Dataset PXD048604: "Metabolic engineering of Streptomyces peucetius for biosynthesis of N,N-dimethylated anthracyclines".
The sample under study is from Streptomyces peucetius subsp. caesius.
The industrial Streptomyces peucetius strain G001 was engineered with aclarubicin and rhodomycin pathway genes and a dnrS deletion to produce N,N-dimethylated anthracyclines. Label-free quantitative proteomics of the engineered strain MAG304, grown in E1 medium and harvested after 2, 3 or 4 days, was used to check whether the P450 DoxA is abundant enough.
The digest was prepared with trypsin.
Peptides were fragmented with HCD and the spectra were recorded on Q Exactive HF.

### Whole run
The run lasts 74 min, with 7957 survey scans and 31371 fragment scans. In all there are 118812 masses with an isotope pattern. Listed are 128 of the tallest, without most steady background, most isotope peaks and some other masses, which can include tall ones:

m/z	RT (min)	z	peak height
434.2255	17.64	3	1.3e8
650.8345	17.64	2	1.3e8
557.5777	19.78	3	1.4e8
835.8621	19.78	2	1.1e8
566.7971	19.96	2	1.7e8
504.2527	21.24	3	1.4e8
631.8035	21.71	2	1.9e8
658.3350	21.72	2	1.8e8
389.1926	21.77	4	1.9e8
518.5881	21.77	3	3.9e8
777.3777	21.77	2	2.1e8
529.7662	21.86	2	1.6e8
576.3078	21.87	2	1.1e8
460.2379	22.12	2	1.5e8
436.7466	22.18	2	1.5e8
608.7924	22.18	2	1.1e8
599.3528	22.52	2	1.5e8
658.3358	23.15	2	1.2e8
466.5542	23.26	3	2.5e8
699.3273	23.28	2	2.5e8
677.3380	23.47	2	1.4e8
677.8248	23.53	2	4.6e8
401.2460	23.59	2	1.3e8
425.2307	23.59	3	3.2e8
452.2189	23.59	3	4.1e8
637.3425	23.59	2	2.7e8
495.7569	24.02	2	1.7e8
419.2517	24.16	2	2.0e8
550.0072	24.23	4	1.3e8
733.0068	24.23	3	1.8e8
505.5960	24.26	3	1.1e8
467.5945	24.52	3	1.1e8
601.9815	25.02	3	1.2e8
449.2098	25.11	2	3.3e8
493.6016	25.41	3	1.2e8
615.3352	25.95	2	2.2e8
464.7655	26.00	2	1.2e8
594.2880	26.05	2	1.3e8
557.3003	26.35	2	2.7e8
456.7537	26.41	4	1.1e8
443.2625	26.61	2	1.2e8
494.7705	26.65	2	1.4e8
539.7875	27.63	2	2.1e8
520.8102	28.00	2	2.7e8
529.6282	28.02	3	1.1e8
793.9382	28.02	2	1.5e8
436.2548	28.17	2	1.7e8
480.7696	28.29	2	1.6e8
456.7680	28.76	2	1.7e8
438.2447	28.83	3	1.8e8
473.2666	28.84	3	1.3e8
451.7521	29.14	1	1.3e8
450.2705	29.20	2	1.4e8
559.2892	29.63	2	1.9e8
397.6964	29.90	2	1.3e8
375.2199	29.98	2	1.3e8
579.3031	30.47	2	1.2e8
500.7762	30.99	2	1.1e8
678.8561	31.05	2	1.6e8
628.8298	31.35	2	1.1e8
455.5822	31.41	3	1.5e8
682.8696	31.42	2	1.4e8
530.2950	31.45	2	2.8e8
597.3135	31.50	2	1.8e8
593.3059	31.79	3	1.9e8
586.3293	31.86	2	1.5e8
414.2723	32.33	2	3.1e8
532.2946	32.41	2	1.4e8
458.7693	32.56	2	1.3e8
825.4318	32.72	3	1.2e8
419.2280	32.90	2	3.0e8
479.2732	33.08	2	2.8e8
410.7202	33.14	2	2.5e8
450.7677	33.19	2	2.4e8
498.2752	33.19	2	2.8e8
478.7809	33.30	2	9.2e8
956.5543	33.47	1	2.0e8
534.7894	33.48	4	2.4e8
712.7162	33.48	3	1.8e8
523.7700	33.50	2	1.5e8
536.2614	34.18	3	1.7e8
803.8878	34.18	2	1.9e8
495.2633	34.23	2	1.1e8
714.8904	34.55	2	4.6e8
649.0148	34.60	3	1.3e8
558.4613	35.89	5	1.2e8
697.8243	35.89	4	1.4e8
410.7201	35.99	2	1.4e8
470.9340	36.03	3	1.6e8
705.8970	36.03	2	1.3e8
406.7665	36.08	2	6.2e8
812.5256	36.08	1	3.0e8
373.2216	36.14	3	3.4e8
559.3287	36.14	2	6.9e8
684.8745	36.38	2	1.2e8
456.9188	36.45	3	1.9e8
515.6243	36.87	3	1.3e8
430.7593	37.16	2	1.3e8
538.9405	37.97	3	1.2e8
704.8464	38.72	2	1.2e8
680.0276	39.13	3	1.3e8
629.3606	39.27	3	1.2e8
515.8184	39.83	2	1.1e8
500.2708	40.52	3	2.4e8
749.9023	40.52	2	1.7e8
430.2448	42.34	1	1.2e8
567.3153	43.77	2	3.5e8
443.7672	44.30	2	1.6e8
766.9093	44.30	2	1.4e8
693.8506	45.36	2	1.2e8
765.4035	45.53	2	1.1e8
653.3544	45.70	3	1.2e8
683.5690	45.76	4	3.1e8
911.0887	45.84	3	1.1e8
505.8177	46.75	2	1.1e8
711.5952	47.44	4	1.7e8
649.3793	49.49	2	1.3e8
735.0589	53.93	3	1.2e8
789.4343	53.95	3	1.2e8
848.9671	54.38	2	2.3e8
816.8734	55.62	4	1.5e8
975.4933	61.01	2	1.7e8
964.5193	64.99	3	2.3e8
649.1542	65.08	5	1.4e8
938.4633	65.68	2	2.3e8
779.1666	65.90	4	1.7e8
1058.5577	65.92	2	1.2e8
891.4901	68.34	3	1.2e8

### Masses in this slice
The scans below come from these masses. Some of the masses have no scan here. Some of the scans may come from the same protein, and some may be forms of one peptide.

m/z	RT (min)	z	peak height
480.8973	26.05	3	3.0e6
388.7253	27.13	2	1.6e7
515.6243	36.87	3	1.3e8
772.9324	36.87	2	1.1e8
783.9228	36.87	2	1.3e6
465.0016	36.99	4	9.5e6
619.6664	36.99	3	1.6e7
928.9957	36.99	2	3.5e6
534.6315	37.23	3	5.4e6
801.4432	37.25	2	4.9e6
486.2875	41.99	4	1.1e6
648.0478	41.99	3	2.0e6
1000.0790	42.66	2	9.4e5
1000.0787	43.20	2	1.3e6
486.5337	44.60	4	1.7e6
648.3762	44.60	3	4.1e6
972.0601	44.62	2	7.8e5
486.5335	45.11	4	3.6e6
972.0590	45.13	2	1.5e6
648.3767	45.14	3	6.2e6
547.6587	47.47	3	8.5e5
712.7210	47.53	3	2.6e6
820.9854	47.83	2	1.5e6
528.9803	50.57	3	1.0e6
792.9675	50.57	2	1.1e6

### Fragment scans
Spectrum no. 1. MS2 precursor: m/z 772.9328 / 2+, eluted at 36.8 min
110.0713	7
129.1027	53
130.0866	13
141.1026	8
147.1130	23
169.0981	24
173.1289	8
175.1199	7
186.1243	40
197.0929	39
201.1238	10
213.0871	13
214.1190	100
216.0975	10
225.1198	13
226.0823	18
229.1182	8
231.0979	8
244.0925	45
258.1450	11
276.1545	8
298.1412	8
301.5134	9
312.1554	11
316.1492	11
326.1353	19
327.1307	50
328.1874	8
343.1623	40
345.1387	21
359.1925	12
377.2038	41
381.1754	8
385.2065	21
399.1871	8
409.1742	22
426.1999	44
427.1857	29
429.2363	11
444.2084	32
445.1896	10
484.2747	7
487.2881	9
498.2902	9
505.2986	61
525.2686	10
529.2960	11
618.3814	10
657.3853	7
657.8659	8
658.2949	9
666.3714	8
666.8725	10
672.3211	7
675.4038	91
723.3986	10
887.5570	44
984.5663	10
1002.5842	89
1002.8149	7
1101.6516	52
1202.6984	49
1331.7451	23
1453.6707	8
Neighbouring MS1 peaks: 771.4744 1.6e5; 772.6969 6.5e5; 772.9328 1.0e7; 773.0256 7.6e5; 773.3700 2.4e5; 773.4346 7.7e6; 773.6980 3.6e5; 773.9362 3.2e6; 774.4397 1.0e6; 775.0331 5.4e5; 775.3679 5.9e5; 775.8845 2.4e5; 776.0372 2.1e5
Plausible peptides:
- VNETVDIVGIKTEK - 0.99
Protein: Elongation factor Tu (tuf, A0ABY6ICY7)
Interpreted peaks: {"y1-H2O": 129.1027, "y1-NH3": 130.0866, "y1": 147.1130, "int(TV-CO)": 173.1289, "a2": 186.1243, "b2-NH3": 197.0929, "int(TV)": 201.1238, "int(ET-H2O)": 213.0871, "b2": 214.1190, "int(NE-CO)": 216.0975, "int(NE-H2O)": 226.0823, "int(DI)": 229.1182, "int(ET)": 231.0979, "int(NE)": 244.0925, "y2-H2O": 258.1450, "y2": 276.1545, "int(TVD-H2O)": 298.1412, "int(TVD)": 316.1492, "b3-NH3": 326.1353, "int(NET-H2O)": 327.1307, "int(VDI)": 328.1874, "b3": 343.1623, "int(NET)": 345.1387, "y3-H2O": 359.1925, "y3": 377.2038, "int(DIVG)": 385.2065, "b4-H2O": 426.1999, "b4-NH3": 427.1857, "int(TVDI)": 429.2363, "b4": 444.2084, "y4-H2O": 487.2881, "y4": 505.2986, "b5-H2O": 525.2686, "y5": 618.3814, "y12-NH3^2": 657.8659, "y12^2": 666.3714, "y12^2 13C": 666.8725, "y6": 675.4038, "y13^2": 723.3986, "y8": 887.5570, "y9-H2O": 984.5663, "y9": 1002.5842, "y10": 1101.6516, "y11": 1202.6984, "y12": 1331.7451}

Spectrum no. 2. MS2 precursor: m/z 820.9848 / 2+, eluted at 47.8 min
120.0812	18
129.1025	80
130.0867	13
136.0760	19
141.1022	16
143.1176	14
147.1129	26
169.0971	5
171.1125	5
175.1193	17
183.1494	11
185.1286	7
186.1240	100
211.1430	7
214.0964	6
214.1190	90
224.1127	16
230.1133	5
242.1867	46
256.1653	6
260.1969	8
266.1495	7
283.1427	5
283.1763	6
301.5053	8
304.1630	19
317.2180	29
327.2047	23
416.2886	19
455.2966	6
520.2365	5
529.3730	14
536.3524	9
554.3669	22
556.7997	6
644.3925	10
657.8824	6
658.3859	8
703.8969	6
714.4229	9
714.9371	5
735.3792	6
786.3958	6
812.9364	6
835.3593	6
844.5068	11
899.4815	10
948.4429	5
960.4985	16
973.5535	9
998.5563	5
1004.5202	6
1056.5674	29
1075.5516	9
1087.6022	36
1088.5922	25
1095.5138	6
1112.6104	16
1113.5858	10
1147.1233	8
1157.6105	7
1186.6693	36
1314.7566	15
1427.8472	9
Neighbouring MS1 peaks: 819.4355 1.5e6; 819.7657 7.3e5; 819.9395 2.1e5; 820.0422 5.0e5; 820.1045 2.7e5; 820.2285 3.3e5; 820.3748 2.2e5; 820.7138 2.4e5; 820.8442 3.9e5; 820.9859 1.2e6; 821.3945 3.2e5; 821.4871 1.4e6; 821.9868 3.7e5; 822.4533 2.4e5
Plausible peptides:
- (cam)-GVLKVNETVDIVGIK - 0.75
Protein: Elongation factor Tu (tuf, A0ABY6ICY7), if the peptide is right
Interpreted peaks: {"y1-H2O": 129.1025, "y1-NH3": 130.0867, "int(GI-CO)": 143.1176, "y1": 147.1129, "int(GI)": 171.1125, "a2": 186.1240, "b2": 214.1190, "y2-H2O": 242.1867, "y2": 260.1969, "y3": 317.2180, "b3": 327.2047, "y4": 416.2886, "b4": 455.2966, "y5": 529.3730, "b5-H2O": 536.3524, "b5": 554.3669, "b10^2": 556.7997, "y6": 644.3925, "y12^2": 657.8824, "y12^2 13C": 658.3859, "y13^2": 714.4229, "y8": 844.5068, "y9": 973.5535, "y10": 1087.6022, "b10": 1112.6104, "y11": 1186.6693, "y12": 1314.7566, "y13": 1427.8472}

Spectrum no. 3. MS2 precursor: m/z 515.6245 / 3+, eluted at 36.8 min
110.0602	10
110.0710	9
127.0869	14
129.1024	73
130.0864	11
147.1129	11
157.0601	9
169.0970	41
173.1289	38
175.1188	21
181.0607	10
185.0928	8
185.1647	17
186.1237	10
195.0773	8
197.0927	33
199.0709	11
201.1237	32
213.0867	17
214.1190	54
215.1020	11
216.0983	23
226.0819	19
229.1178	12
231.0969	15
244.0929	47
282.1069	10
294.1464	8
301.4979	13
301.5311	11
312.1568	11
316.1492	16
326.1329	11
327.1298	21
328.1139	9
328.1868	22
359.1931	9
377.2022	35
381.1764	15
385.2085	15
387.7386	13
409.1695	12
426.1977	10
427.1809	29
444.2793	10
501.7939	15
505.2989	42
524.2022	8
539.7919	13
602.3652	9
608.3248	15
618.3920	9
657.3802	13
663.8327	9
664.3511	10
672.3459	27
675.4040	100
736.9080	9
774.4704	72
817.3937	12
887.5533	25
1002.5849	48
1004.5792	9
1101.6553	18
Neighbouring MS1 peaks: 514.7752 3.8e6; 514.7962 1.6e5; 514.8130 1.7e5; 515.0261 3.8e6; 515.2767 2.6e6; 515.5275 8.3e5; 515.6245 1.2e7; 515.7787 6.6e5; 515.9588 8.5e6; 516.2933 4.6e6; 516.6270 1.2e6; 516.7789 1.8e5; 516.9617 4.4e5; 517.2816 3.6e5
The same neutral mass as scan 1, in a different charge state and at about the same time. The peaks in common include that scan's y1, y3, y4, y5, y6, y8, y9 and y10.
Plausible peptides:
- VNETVDIVGIKTEK - 0.99
Protein: Elongation factor Tu (tuf, A0ABY6ICY7)
Interpreted peaks: {"y1-H2O": 129.1024, "y1-NH3": 130.0864, "y1": 147.1129, "int(TV-CO)": 173.1289, "a2": 186.1237, "b2-NH3": 197.0927, "int(TV)": 201.1237, "int(ET-H2O)": 213.0867, "b2": 214.1190, "int(VD)": 215.1020, "int(NE-CO)": 216.0983, "int(NE-H2O)": 226.0819, "int(DI)": 229.1178, "int(ET)": 231.0969, "int(NE)": 244.0929, "int(TVD)": 316.1492, "b3-NH3": 326.1329, "int(VDI)": 328.1868, "y3-H2O": 359.1931, "y3": 377.2022, "int(DIVG)": 385.2085, "y7^2": 387.7386, "b4-H2O": 426.1977, "b4-NH3": 427.1809, "y8^2": 444.2793, "y9^2": 501.7939, "y4": 505.2989, "y5": 618.3920, "y6": 675.4040, "y7": 774.4704, "y8": 887.5533, "y9": 1002.5849, "y10": 1101.6553}

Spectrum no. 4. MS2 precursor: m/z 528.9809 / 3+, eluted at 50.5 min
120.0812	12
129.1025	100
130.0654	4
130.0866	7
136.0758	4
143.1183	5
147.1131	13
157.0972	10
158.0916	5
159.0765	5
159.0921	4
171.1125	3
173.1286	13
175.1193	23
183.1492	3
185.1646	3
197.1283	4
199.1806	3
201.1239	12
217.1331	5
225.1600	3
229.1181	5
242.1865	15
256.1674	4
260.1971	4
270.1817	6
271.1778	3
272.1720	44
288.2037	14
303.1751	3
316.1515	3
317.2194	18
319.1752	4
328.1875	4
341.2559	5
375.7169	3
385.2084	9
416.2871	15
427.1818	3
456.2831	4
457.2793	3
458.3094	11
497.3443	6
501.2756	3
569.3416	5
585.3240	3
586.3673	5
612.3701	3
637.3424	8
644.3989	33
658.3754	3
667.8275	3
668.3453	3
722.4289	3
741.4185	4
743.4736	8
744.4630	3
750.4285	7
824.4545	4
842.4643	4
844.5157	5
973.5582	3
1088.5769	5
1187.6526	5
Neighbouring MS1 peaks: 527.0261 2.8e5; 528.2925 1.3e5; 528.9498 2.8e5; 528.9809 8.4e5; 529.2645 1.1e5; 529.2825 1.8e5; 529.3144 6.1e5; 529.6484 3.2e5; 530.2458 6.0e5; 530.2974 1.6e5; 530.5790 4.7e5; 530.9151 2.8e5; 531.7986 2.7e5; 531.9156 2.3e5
Plausible peptides:
- GVLKVN(deam)ETVDIVGIK - 0.99
Protein: Elongation factor Tu (tuf, A0ABY6ICY7)
Interpreted peaks: {"a2": 129.1025, "y1-NH3": 130.0866, "int(GI-CO)": 143.1183, "y1": 147.1131, "b2": 157.0972, "int(GI)": 171.1125, "int(TV-CO)": 173.1286, "int(TV)": 201.1239, "int(DI)": 229.1181, "a3": 242.1865, "y2": 260.1971, "b3": 270.1817, "int(TVD)": 316.1515, "y3": 317.2194, "int(VDI)": 328.1875, "int(VLK)": 341.2559, "int(DIVG)": 385.2084, "y4": 416.2871, "int(LKVN(deam))": 456.2831, "b5": 497.3443, "b11^2": 585.3240, "b6": 612.3701, "y6": 644.3989, "y12^2": 658.3754, "b7": 741.4185, "y7": 743.4736, "b8-H2O": 824.4545, "b8": 842.4643, "y8": 844.5157, "y9": 973.5582, "y10": 1088.5769, "y11": 1187.6526}

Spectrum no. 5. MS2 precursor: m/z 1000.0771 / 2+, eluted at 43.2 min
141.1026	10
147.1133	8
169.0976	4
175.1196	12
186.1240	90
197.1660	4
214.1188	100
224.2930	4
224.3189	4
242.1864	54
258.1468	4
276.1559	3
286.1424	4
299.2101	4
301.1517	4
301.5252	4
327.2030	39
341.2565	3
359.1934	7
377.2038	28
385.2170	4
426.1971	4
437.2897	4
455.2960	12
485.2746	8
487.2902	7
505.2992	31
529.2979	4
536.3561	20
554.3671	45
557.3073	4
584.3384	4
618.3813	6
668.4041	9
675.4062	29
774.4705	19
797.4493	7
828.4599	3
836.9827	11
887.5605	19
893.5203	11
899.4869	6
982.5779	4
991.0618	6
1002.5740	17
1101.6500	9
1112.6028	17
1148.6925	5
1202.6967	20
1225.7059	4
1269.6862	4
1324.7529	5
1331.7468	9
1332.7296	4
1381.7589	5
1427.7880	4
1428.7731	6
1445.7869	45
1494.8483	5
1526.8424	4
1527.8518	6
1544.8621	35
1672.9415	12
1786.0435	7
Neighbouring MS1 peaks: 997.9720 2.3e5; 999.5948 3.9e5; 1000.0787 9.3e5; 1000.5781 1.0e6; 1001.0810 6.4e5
Against scan 3, this peptide measures about 454.29 Da heavier. The peaks in common include that scan's y3, y4, y5, y6, y7, y8, y9 and y10. Shifted by that mass: scan 3's b2 to 668.4041 (b6 here).
Plausible peptides:
- (cam)-GVLKVNETVDIVGIKTEK - 0.70
Protein: Elongation factor Tu (tuf, A0ABY6ICY7), if the peptide is right
Interpreted peaks: {"y1": 147.1133, "a2": 186.1240, "b2": 214.1188, "int(LK)": 242.1864, "y2-H2O": 258.1468, "y2": 276.1559, "a3": 299.2101, "b3": 327.2030, "int(VLK)": 341.2565, "y3-H2O": 359.1934, "y3": 377.2038, "b4-H2O": 437.2897, "b4": 455.2960, "y4-H2O": 487.2902, "y4": 505.2992, "b5-H2O": 536.3561, "b5": 554.3671, "y5": 618.3813, "b6": 668.4041, "y6": 675.4062, "y7": 774.4705, "b7": 797.4493, "y15-NH3^2": 828.4599, "y15^2": 836.9827, "y8": 887.5605, "y16^2": 893.5203, "parent-H2O^2": 991.0618, "y9": 1002.5740, "y10": 1101.6500, "b10": 1112.6028, "y11": 1202.6967, "b12": 1324.7529, "y12": 1331.7468, "b13": 1381.7589, "y13-H2O": 1427.7880, "y13-NH3": 1428.7731, "y13": 1445.7869, "b14": 1494.8483, "y14-H2O": 1526.8424, "y14-NH3": 1527.8518, "y14": 1544.8621, "y15": 1672.9415, "y16": 1786.0435}

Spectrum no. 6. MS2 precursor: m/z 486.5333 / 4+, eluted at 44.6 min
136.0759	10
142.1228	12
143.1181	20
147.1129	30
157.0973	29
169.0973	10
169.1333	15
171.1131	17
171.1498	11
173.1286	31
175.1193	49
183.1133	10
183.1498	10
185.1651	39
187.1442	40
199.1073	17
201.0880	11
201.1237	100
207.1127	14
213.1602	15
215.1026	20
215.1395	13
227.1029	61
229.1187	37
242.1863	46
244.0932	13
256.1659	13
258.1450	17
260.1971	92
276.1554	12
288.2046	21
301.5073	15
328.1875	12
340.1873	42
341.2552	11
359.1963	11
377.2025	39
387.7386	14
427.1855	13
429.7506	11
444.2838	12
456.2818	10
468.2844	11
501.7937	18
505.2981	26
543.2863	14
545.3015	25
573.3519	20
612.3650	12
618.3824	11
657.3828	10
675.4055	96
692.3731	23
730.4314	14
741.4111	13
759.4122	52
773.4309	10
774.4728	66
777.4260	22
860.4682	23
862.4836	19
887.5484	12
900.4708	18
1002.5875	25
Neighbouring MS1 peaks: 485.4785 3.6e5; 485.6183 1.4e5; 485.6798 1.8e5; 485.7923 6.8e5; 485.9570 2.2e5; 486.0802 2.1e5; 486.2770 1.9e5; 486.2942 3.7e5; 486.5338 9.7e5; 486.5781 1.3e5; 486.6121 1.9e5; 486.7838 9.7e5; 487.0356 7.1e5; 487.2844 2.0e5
Relative to scan 4, this peptide measures about 358.18 Da heavier. Shared peaks include that scan's b2, b6, b7 and y1. Shifted by that mass: scan 4's y2 to 618.3824 (y5 here), y3 to 675.4055 (y6 here), y4 to 774.4728 (y7 here), y6 to 1002.5875 (y9 here).
Plausible peptides:
- GVLKVN(deam)ETVDIVGIKTEK - 0.95
Protein: Elongation factor Tu (tuf, A0ABY6ICY7)
Interpreted peaks: {"y1": 147.1129, "b2": 157.0973, "a3": 242.1863, "y2-H2O": 258.1450, "y2": 276.1554, "int(VDI)": 328.1875, "int(VLK)": 341.2552, "y3-H2O": 359.1963, "y3": 377.2025, "y7^2": 387.7386, "y8^2": 444.2838, "int(LKVN(deam))": 456.2818, "y9^2": 501.7937, "y4": 505.2981, "b6": 612.3650, "y5": 618.3824, "y6-H2O": 657.3828, "y6": 675.4055, "b7": 741.4111, "y14^2": 773.4309, "y7": 774.4728, "y8": 887.5484, "y9": 1002.5875}

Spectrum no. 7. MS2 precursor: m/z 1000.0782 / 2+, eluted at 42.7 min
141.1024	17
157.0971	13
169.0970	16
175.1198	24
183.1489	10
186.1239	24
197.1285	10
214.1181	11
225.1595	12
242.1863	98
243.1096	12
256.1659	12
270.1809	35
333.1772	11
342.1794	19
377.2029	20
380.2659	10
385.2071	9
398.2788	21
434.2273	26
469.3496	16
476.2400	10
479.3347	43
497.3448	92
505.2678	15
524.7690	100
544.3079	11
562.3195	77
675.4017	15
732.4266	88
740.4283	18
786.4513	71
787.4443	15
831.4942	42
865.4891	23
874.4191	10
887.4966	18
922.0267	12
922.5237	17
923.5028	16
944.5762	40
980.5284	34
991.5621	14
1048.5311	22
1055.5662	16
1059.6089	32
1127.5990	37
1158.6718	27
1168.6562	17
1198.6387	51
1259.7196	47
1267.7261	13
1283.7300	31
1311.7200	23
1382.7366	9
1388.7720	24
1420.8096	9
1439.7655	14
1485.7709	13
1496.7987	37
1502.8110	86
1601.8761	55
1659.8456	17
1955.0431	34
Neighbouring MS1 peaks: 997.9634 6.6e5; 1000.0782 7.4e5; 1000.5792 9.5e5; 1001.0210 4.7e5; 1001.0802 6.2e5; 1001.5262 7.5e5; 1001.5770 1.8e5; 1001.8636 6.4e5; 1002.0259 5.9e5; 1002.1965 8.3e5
Plausible peptides:
- GVLKVNETVDIVGIKTE(cam)K - 0.25
- GVLKVNETVDIVGIKTEK(cam) - 0.25
- GVLKVNETVDIVGIK(cam)TEK - 0.20
Protein: Elongation factor Tu (tuf, A0ABY6ICY7), if the peptide is right
Interpreted peaks (best match): {"b2": 157.0971, "int(VN-CO)": 186.1239, "int(VN)": 214.1181, "a3": 242.1863, "b3": 270.1809, "y2": 333.1772, "b4-H2O": 380.2659, "int(DIVG)": 385.2071, "b4": 398.2788, "y3": 434.2273, "a5": 469.3496, "b5-H2O": 479.3347, "b5": 497.3448, "y4-H2O": 544.3079, "y4": 562.3195, "y5": 675.4017, "y6": 732.4266, "b7": 740.4283, "y7": 831.4942, "y15^2": 865.4891, "y16^2": 922.0267, "y16^2 13C": 922.5237, "y8": 944.5762, "parent-NH3^2": 991.5621, "b10": 1055.5662, "y9": 1059.6089, "y10": 1158.6718, "b11": 1168.6562, "y11": 1259.7196, "b12": 1267.7261, "y12": 1388.7720, "b14-NH3": 1420.8096, "y13-NH3": 1485.7709, "y13": 1502.8110, "y14": 1601.8761}

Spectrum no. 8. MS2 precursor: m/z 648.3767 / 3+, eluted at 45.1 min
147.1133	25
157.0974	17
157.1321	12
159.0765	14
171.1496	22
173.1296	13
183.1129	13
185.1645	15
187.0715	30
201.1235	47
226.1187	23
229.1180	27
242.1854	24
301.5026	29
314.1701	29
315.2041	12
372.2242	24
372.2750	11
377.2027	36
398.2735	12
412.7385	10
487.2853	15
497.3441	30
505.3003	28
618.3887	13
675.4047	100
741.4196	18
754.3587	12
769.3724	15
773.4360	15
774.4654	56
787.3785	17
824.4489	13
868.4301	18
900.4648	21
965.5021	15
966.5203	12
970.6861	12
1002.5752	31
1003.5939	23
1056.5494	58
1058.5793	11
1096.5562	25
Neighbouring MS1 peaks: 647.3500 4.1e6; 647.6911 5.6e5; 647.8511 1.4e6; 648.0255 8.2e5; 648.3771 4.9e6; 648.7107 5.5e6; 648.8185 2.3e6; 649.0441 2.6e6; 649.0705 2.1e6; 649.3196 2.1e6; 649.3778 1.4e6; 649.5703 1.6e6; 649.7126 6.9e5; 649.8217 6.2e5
Same neutral mass as scan 6, at another charge. The peaks in common include scan 6's y1, y3, y4, y5, y6, y7, y9 and y14^2.
Plausible peptides:
- GVLKVN(deam)ETVDIVGIKTEK - 0.95
Protein: Elongation factor Tu (tuf, A0ABY6ICY7)
Interpreted peaks: {"y1": 147.1133, "b2": 157.0974, "int(TV-CO)": 173.1296, "int(TV-H2O)": 183.1129, "int(TV)": 201.1235, "int(DI)": 229.1180, "a3": 242.1854, "y3": 377.2027, "b4": 398.2735, "y4-H2O": 487.2853, "b5": 497.3441, "y4": 505.3003, "y5": 618.3887, "y6": 675.4047, "b7": 741.4196, "y14^2": 773.4360, "y7": 774.4654, "b8-H2O": 824.4489, "y9": 1002.5752, "b10": 1056.5494}

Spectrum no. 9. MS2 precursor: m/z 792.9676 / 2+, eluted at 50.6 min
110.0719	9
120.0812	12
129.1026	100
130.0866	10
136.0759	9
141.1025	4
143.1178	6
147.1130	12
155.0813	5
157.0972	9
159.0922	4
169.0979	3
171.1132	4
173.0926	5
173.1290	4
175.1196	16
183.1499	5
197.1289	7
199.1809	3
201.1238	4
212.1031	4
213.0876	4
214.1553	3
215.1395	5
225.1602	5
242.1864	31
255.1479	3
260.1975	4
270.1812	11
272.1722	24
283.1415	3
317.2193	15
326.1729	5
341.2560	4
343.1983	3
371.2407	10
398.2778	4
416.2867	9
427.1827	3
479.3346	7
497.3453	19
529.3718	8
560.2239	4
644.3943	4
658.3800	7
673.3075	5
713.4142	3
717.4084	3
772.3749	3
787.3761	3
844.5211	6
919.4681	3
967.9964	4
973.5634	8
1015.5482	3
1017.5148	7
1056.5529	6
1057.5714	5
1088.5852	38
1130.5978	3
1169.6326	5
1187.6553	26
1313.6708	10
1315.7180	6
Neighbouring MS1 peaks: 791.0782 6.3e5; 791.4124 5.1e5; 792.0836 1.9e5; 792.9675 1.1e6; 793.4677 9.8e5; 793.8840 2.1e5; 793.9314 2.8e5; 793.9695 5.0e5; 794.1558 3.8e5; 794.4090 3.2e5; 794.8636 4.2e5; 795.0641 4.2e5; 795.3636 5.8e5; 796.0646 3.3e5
The same neutral mass as scan 4, at another charge and at about the same time. Shared peaks include scan 4's y3, y4, y6, y8, y9, y10, y11 and y12^2.
Plausible peptides:
- GVLKVN(deam)ETVDIVGIK - 0.99
Protein: Elongation factor Tu (tuf, A0ABY6ICY7)
Interpreted peaks: {"a2": 129.1026, "y1-NH3": 130.0866, "int(GI-CO)": 143.1178, "y1": 147.1130, "b2": 157.0972, "int(GI)": 171.1132, "int(TV-CO)": 173.1290, "int(TV)": 201.1238, "a3": 242.1864, "y2": 260.1975, "b3": 270.1812, "y3": 317.2193, "int(VLK)": 341.2560, "int(KVN(deam))": 343.1983, "b4": 398.2778, "y4": 416.2867, "b5-H2O": 479.3346, "b5": 497.3453, "y5": 529.3718, "y6": 644.3943, "y12^2": 658.3800, "y8": 844.5211, "y9": 973.5634, "b10": 1056.5529, "y10": 1088.5852, "b11": 1169.6326, "y11": 1187.6553}

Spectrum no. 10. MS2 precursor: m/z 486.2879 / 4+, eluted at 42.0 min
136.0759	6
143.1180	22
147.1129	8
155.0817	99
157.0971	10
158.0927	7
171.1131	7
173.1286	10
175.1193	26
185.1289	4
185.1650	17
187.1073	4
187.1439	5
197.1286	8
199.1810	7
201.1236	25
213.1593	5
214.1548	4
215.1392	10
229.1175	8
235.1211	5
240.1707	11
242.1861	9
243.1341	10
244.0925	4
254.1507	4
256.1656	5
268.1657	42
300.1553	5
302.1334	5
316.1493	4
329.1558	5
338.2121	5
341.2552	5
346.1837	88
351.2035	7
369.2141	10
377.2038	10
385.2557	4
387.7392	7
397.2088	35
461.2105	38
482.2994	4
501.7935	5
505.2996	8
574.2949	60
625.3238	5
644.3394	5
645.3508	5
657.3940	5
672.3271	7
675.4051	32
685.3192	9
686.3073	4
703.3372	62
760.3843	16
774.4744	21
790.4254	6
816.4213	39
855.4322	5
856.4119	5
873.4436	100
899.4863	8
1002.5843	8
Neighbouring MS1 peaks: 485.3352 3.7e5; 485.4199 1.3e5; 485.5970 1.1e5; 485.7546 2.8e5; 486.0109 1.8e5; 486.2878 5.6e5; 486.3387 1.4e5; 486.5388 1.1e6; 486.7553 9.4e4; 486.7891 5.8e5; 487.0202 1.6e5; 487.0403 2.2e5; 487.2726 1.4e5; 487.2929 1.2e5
Against scan 6, this peptide measures about 0.98 Da lighter. Shared peaks include that scan's y1, y3, y4, y6, y7, y7^2, y9 and y9^2.
Plausible peptides:
- GVLKVNETVDIVGIKTEK - 0.90
Protein: Elongation factor Tu (tuf, A0ABY6ICY7)
Interpreted peaks: {"y1": 147.1129, "b2": 157.0971, "b5-H2O^2": 240.1707, "a3": 242.1861, "y3": 377.2038, "y7^2": 387.7392, "y9^2": 501.7935, "y4": 505.2996, "y6-H2O": 657.3940, "y6": 675.4051, "y7": 774.4744, "y9": 1002.5843}

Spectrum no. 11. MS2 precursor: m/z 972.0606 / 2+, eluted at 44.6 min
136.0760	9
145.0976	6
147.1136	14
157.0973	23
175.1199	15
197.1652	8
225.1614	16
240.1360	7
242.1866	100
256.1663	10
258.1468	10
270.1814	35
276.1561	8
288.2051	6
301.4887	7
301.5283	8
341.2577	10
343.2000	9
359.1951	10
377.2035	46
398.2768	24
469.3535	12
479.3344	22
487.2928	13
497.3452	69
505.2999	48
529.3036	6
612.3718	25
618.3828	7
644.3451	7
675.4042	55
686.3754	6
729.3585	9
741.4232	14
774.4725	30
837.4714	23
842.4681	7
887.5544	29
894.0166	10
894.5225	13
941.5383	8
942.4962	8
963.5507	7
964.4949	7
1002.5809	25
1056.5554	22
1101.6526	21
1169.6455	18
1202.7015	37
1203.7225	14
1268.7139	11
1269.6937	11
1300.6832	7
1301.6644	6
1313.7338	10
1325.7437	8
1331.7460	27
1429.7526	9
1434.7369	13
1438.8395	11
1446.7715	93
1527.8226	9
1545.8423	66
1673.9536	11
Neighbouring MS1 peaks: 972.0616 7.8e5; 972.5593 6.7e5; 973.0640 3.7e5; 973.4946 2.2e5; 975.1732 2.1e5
The same neutral mass as scan 8, at another charge. Recurring here: scan 8's b10, y1, y3, y4, y5, y6, y7 and y9.
Plausible peptides:
- GVLKVN(deam)ETVDIVGIKTEK - 0.99
Protein: Elongation factor Tu (tuf, A0ABY6ICY7)
Interpreted peaks: {"y1": 147.1136, "b2": 157.0973, "a3": 242.1866, "y2-H2O": 258.1468, "b3": 270.1814, "y2": 276.1561, "int(VLK)": 341.2577, "int(KVN(deam))": 343.2000, "y3-H2O": 359.1951, "y3": 377.2035, "b4": 398.2768, "a5": 469.3535, "b5-H2O": 479.3344, "y4-H2O": 487.2928, "b5": 497.3452, "y4": 505.2999, "b6": 612.3718, "y5": 618.3828, "y6": 675.4042, "b7": 741.4232, "y7": 774.4725, "y15^2": 837.4714, "b8": 842.4681, "y8": 887.5544, "y16^2": 894.0166, "y16^2 13C": 894.5225, "b9": 941.5383, "parent-NH3^2": 963.5507, "y9": 1002.5809, "b10": 1056.5554, "y10": 1101.6526, "b11": 1169.6455, "y11": 1202.7015, "b12": 1268.7139, "y12-H2O": 1313.7338, "b13": 1325.7437, "y12": 1331.7460, "y13-NH3": 1429.7526, "y13": 1446.7715, "y14-H2O": 1527.8226, "y14": 1545.8423}

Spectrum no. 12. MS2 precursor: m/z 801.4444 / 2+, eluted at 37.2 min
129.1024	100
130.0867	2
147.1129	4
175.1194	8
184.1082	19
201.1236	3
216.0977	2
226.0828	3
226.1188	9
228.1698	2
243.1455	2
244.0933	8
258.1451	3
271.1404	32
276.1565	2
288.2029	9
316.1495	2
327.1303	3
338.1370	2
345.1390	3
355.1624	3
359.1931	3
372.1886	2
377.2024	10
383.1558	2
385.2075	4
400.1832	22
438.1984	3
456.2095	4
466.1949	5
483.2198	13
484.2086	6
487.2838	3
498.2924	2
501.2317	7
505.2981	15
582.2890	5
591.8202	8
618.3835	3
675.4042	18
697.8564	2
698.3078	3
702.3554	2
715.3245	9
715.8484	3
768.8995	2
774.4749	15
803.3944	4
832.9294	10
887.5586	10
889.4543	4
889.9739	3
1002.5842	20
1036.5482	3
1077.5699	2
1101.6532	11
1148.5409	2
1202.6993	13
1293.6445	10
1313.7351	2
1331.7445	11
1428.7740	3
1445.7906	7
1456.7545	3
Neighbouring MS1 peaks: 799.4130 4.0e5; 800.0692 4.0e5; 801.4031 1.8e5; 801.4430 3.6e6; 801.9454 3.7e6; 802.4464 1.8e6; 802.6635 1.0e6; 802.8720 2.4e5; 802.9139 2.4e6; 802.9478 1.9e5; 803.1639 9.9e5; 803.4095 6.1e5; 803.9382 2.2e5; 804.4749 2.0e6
Relative to scan 3, this peptide measures about 57.02 Da heavier. Recurring here: that scan's y3, y4, y5, y6, y7, y8, y9 and y10. Moved by the same mass: scan 3's b2 to 271.1404.
Plausible peptides:
- (cam)-VNETVDIVGIKTEK - 0.85
Protein: Elongation factor Tu (tuf, A0ABY6ICY7)
Interpreted peaks: {"a1": 129.1024, "y1-NH3": 130.0867, "y1": 147.1129, "int(TV)": 201.1236, "int(NE-CO)": 216.0977, "int(NE-H2O)": 226.0828, "a2": 243.1455, "int(NE)": 244.0933, "y2-H2O": 258.1451, "b2": 271.1404, "y2": 276.1565, "int(TVD)": 316.1495, "int(NET-H2O)": 327.1303, "int(NET)": 345.1390, "y3-H2O": 359.1931, "a3": 372.1886, "y3": 377.2024, "b3-NH3": 383.1558, "int(DIVG)": 385.2075, "b3": 400.1832, "b4-H2O": 483.2198, "b4-NH3": 484.2086, "y4-H2O": 487.2838, "b4": 501.2317, "y4": 505.2981, "b5-H2O": 582.2890, "y5": 618.3835, "y6": 675.4042, "b6": 715.3245, "y7": 774.4749, "y8": 887.5586, "y9": 1002.5842, "y10": 1101.6532, "y11": 1202.6993, "y12-H2O": 1313.7351, "y12": 1331.7445, "y13": 1445.7906}

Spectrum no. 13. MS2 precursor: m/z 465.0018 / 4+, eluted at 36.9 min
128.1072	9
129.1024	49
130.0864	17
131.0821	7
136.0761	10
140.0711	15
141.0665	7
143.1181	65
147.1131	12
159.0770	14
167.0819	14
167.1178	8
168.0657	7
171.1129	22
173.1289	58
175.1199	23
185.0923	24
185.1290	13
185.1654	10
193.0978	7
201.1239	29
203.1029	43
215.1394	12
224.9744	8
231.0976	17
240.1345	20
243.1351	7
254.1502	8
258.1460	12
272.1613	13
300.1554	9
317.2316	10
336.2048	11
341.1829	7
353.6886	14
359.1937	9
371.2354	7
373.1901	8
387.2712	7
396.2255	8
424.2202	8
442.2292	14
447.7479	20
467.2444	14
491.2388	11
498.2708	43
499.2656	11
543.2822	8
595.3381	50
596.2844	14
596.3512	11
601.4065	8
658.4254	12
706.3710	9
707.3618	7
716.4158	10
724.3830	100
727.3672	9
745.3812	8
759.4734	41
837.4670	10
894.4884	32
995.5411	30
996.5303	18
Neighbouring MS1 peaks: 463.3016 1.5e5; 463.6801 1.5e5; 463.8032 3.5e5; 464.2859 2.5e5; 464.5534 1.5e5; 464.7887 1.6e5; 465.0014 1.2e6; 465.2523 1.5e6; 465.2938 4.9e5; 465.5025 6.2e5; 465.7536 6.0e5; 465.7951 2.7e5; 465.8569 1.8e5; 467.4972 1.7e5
Plausible peptides:
- TEKTTTTVTGIEMFR(me)K - 0.85
Protein: Elongation factor Tu (tuf, A0ABY6ICY7)
Interpreted peaks: {"y1-H2O": 129.1024, "y1-NH3": 130.0864, "int(TG-CO)": 131.0821, "int(TG-H2O)": 141.0665, "int(GI-CO)": 143.1181, "y1": 147.1131, "int(TG)": 159.0770, "int(GI)": 171.1129, "int(TV-CO)": 173.1289, "int(TV)": 201.1239, "a2": 203.1029, "int(IE-CO)": 215.1394, "b2": 231.0976, "int(EK-H2O)": 240.1345, "int(IE)": 243.1351, "int(TGI-H2O)": 254.1502, "int(EK)": 258.1460, "int(TGI)": 272.1613, "int(GIE)": 300.1554, "y2": 317.2316, "b3-H2O": 341.1829, "y5-H2O^2": 353.6886, "b3": 359.1937, "b7-H2O^2": 373.1901, "b4-H2O": 442.2292, "y7^2": 447.7479, "y8^2": 498.2708, "b5-H2O": 543.2822, "y4": 595.3381, "y5-H2O": 706.3710, "y5-NH3": 707.3618, "y5": 724.3830, "b7-H2O": 745.3812, "y6": 837.4670, "y7": 894.4884, "y8": 995.5411}

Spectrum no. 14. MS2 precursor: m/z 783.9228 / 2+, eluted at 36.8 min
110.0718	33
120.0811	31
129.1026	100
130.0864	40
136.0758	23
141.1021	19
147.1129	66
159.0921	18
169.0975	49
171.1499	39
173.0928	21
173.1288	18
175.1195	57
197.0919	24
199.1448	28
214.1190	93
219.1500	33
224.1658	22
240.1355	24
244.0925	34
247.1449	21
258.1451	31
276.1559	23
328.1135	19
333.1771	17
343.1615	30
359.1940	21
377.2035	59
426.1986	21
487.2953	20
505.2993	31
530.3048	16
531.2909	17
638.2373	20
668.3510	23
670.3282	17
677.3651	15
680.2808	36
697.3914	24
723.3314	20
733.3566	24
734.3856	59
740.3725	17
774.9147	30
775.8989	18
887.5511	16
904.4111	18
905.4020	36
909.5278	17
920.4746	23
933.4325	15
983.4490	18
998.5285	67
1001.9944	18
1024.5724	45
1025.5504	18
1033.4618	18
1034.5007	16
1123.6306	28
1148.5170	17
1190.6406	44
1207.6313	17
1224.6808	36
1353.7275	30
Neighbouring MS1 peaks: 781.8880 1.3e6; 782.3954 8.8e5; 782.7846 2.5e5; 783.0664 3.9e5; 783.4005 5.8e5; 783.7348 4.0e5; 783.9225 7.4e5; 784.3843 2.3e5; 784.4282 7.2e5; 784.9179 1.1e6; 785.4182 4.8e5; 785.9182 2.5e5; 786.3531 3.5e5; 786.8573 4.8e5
Relative to scan 3, this peptide measures about 21.98 Da heavier. Shared peaks include scan 3's b2, y1, y3, y4 and y8. Moved by the same mass: that scan's y9 to 1024.5724, y10 to 1123.6306.
Plausible peptides:
- VNETVDIVGIKTEK with a sodium ion in place of a proton (+21.982 Da) (unlocalised) - 0.90
Protein: Elongation factor Tu (tuf, A0ABY6ICY7)
Interpreted peaks: {"y1-H2O": 129.1026, "y1-NH3": 130.0864, "y1": 147.1129, "b2-NH3": 197.0919, "b2": 214.1190, "int(NE)": 244.0925, "y2-H2O": 258.1451, "y2": 276.1559, "b3": 343.1615, "y3-H2O": 359.1940, "y3": 377.2035, "b4-H2O": 426.1986, "y4": 505.2993, "y12^2": 677.3651, "b6": 680.2808, "y13^2": 734.3856, "parent-H2O^2": 774.9147, "y8": 887.5511, "y9": 1024.5724, "y10": 1123.6306, "b11": 1190.6406, "y11": 1224.6808, "y12": 1353.7275}

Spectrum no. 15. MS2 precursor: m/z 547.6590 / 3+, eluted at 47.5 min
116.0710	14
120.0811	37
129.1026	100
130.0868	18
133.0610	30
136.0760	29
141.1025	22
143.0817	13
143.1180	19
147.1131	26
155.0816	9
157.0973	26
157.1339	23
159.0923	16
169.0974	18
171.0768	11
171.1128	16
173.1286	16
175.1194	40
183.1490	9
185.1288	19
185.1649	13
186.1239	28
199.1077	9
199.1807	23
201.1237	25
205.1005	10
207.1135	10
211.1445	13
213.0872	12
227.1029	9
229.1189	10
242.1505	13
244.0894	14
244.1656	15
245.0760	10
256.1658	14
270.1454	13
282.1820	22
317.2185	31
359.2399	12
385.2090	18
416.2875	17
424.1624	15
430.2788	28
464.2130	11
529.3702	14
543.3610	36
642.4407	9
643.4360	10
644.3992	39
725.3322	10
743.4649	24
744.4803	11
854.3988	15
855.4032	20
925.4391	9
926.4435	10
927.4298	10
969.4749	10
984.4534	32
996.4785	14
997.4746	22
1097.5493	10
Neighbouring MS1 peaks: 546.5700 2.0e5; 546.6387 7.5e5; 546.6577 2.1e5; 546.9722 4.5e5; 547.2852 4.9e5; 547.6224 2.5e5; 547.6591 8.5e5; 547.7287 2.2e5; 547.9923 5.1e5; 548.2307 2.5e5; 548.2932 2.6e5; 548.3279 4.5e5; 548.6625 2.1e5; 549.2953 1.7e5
Plausible peptides:
- GVLK(cam)VNETVDIVGIK - 0.50
- (cam)-GVLKVNETVDIVGIK - 0.10
- GVLKVNE(cam)TVDIVGIK - 0.10
Protein: Elongation factor Tu (tuf, A0ABY6ICY7), if the peptide is right
Interpreted peaks (best match): {"a2": 129.1026, "y1-NH3": 130.0868, "y1": 147.1131, "b2": 157.0973, "y3": 317.2185, "int(DIVG)": 385.2090, "y4": 416.2875, "y5": 529.3702, "y6": 644.3992, "y7": 743.4649}

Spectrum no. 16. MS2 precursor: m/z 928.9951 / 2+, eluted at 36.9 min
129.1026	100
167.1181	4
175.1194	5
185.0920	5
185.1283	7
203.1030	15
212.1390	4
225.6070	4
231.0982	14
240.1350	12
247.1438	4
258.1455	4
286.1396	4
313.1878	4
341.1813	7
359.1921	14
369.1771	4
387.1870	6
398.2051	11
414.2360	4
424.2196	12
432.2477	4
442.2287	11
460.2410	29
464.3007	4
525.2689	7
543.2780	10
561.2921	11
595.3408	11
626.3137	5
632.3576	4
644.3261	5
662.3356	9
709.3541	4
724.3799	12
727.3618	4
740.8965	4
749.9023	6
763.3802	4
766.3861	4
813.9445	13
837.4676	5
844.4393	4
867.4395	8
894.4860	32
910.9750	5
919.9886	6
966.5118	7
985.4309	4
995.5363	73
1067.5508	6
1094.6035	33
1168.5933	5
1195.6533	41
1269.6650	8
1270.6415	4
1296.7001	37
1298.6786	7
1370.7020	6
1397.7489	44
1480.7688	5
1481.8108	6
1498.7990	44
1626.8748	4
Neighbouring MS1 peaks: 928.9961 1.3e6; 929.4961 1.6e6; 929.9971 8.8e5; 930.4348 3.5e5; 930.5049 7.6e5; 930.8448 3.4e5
The same neutral mass as scan 13, at another charge and at about the same time. The peaks in common include that scan's b2, b3, y4, y5, y6, y7 and y8.
Plausible peptides:
- TEKTTTTVTGIEMFR(me)K - 0.85
Protein: Elongation factor Tu (tuf, A0ABY6ICY7)
Interpreted peaks: {"y1-H2O": 129.1026, "a2": 203.1030, "b2": 231.0982, "int(EK-H2O)": 240.1350, "int(EK)": 258.1455, "b3-H2O": 341.1813, "b3": 359.1921, "a4": 432.2477, "b4-H2O": 442.2287, "b4": 460.2410, "y3": 464.3007, "b5-H2O": 543.2780, "b5": 561.2921, "y4": 595.3408, "b6-H2O": 644.3261, "b6": 662.3356, "y5": 724.3799, "y13-H2O^2": 740.8965, "y13^2": 749.9023, "b7": 763.3802, "y14^2": 813.9445, "y6": 837.4676, "b8-H2O": 844.4393, "y7": 894.4860, "parent-H2O^2": 919.9886, "y8": 995.5363, "y9": 1094.6035, "y10": 1195.6533, "y11": 1296.7001, "y12": 1397.7489, "y13-H2O": 1480.7688, "y13": 1498.7990, "y14": 1626.8748}

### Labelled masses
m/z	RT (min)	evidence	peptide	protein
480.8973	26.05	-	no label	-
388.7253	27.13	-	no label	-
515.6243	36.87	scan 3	VNETVDIVGIKTEK	tuf
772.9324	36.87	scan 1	VNETVDIVGIKTEK	tuf
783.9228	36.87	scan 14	VNETVDIVGIKTEK with a sodium ion in place of a proton (+21.982 Da); the site is not settled	tuf
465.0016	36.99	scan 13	TEKTTTTVTGIEMFR(me)K	tuf
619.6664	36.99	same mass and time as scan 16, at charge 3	TEKTTTTVTGIEMFR(me)K	tuf
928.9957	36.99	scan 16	TEKTTTTVTGIEMFR(me)K	tuf
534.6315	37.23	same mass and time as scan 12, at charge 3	(cam)-VNETVDIVGIKTEK	tuf
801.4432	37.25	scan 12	(cam)-VNETVDIVGIKTEK	tuf
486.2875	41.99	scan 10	GVLKVNETVDIVGIKTEK	tuf
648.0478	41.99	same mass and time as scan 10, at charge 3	GVLKVNETVDIVGIKTEK	tuf
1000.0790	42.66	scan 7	GVLKVNETVDIVGIKTE(cam)K (only a guess)	tuf, if the peptide is right
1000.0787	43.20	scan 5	(cam)-GVLKVNETVDIVGIKTEK (uncertain)	tuf, if the peptide is right
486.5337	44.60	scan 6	GVLKVN(deam)ETVDIVGIKTEK	tuf
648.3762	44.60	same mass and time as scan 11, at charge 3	GVLKVN(deam)ETVDIVGIKTEK	tuf
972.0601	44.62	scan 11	GVLKVN(deam)ETVDIVGIKTEK	tuf
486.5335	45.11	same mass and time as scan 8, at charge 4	GVLKVN(deam)ETVDIVGIKTEK	tuf
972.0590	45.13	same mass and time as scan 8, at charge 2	GVLKVN(deam)ETVDIVGIKTEK	tuf
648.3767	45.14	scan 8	GVLKVN(deam)ETVDIVGIKTEK	tuf
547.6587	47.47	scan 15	GVLK(cam)VNETVDIVGIK (only a guess)	tuf, if the peptide is right
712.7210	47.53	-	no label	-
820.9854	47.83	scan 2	(cam)-GVLKVNETVDIVGIK (uncertain)	tuf, if the peptide is right
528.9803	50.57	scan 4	GVLKVN(deam)ETVDIVGIK	tuf
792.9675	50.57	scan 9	GVLKVN(deam)ETVDIVGIK	tuf

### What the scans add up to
- Scans 1, 3, 4, 6, 8, 9, 10, 11, 12, 13, 14 and 16: 4 peptides of Elongation factor Tu (tuf, A0ABY6ICY7). These scans cover residues 237-267 of its 397 residues. Scans 2, 5, 7 and 15 may belong here too.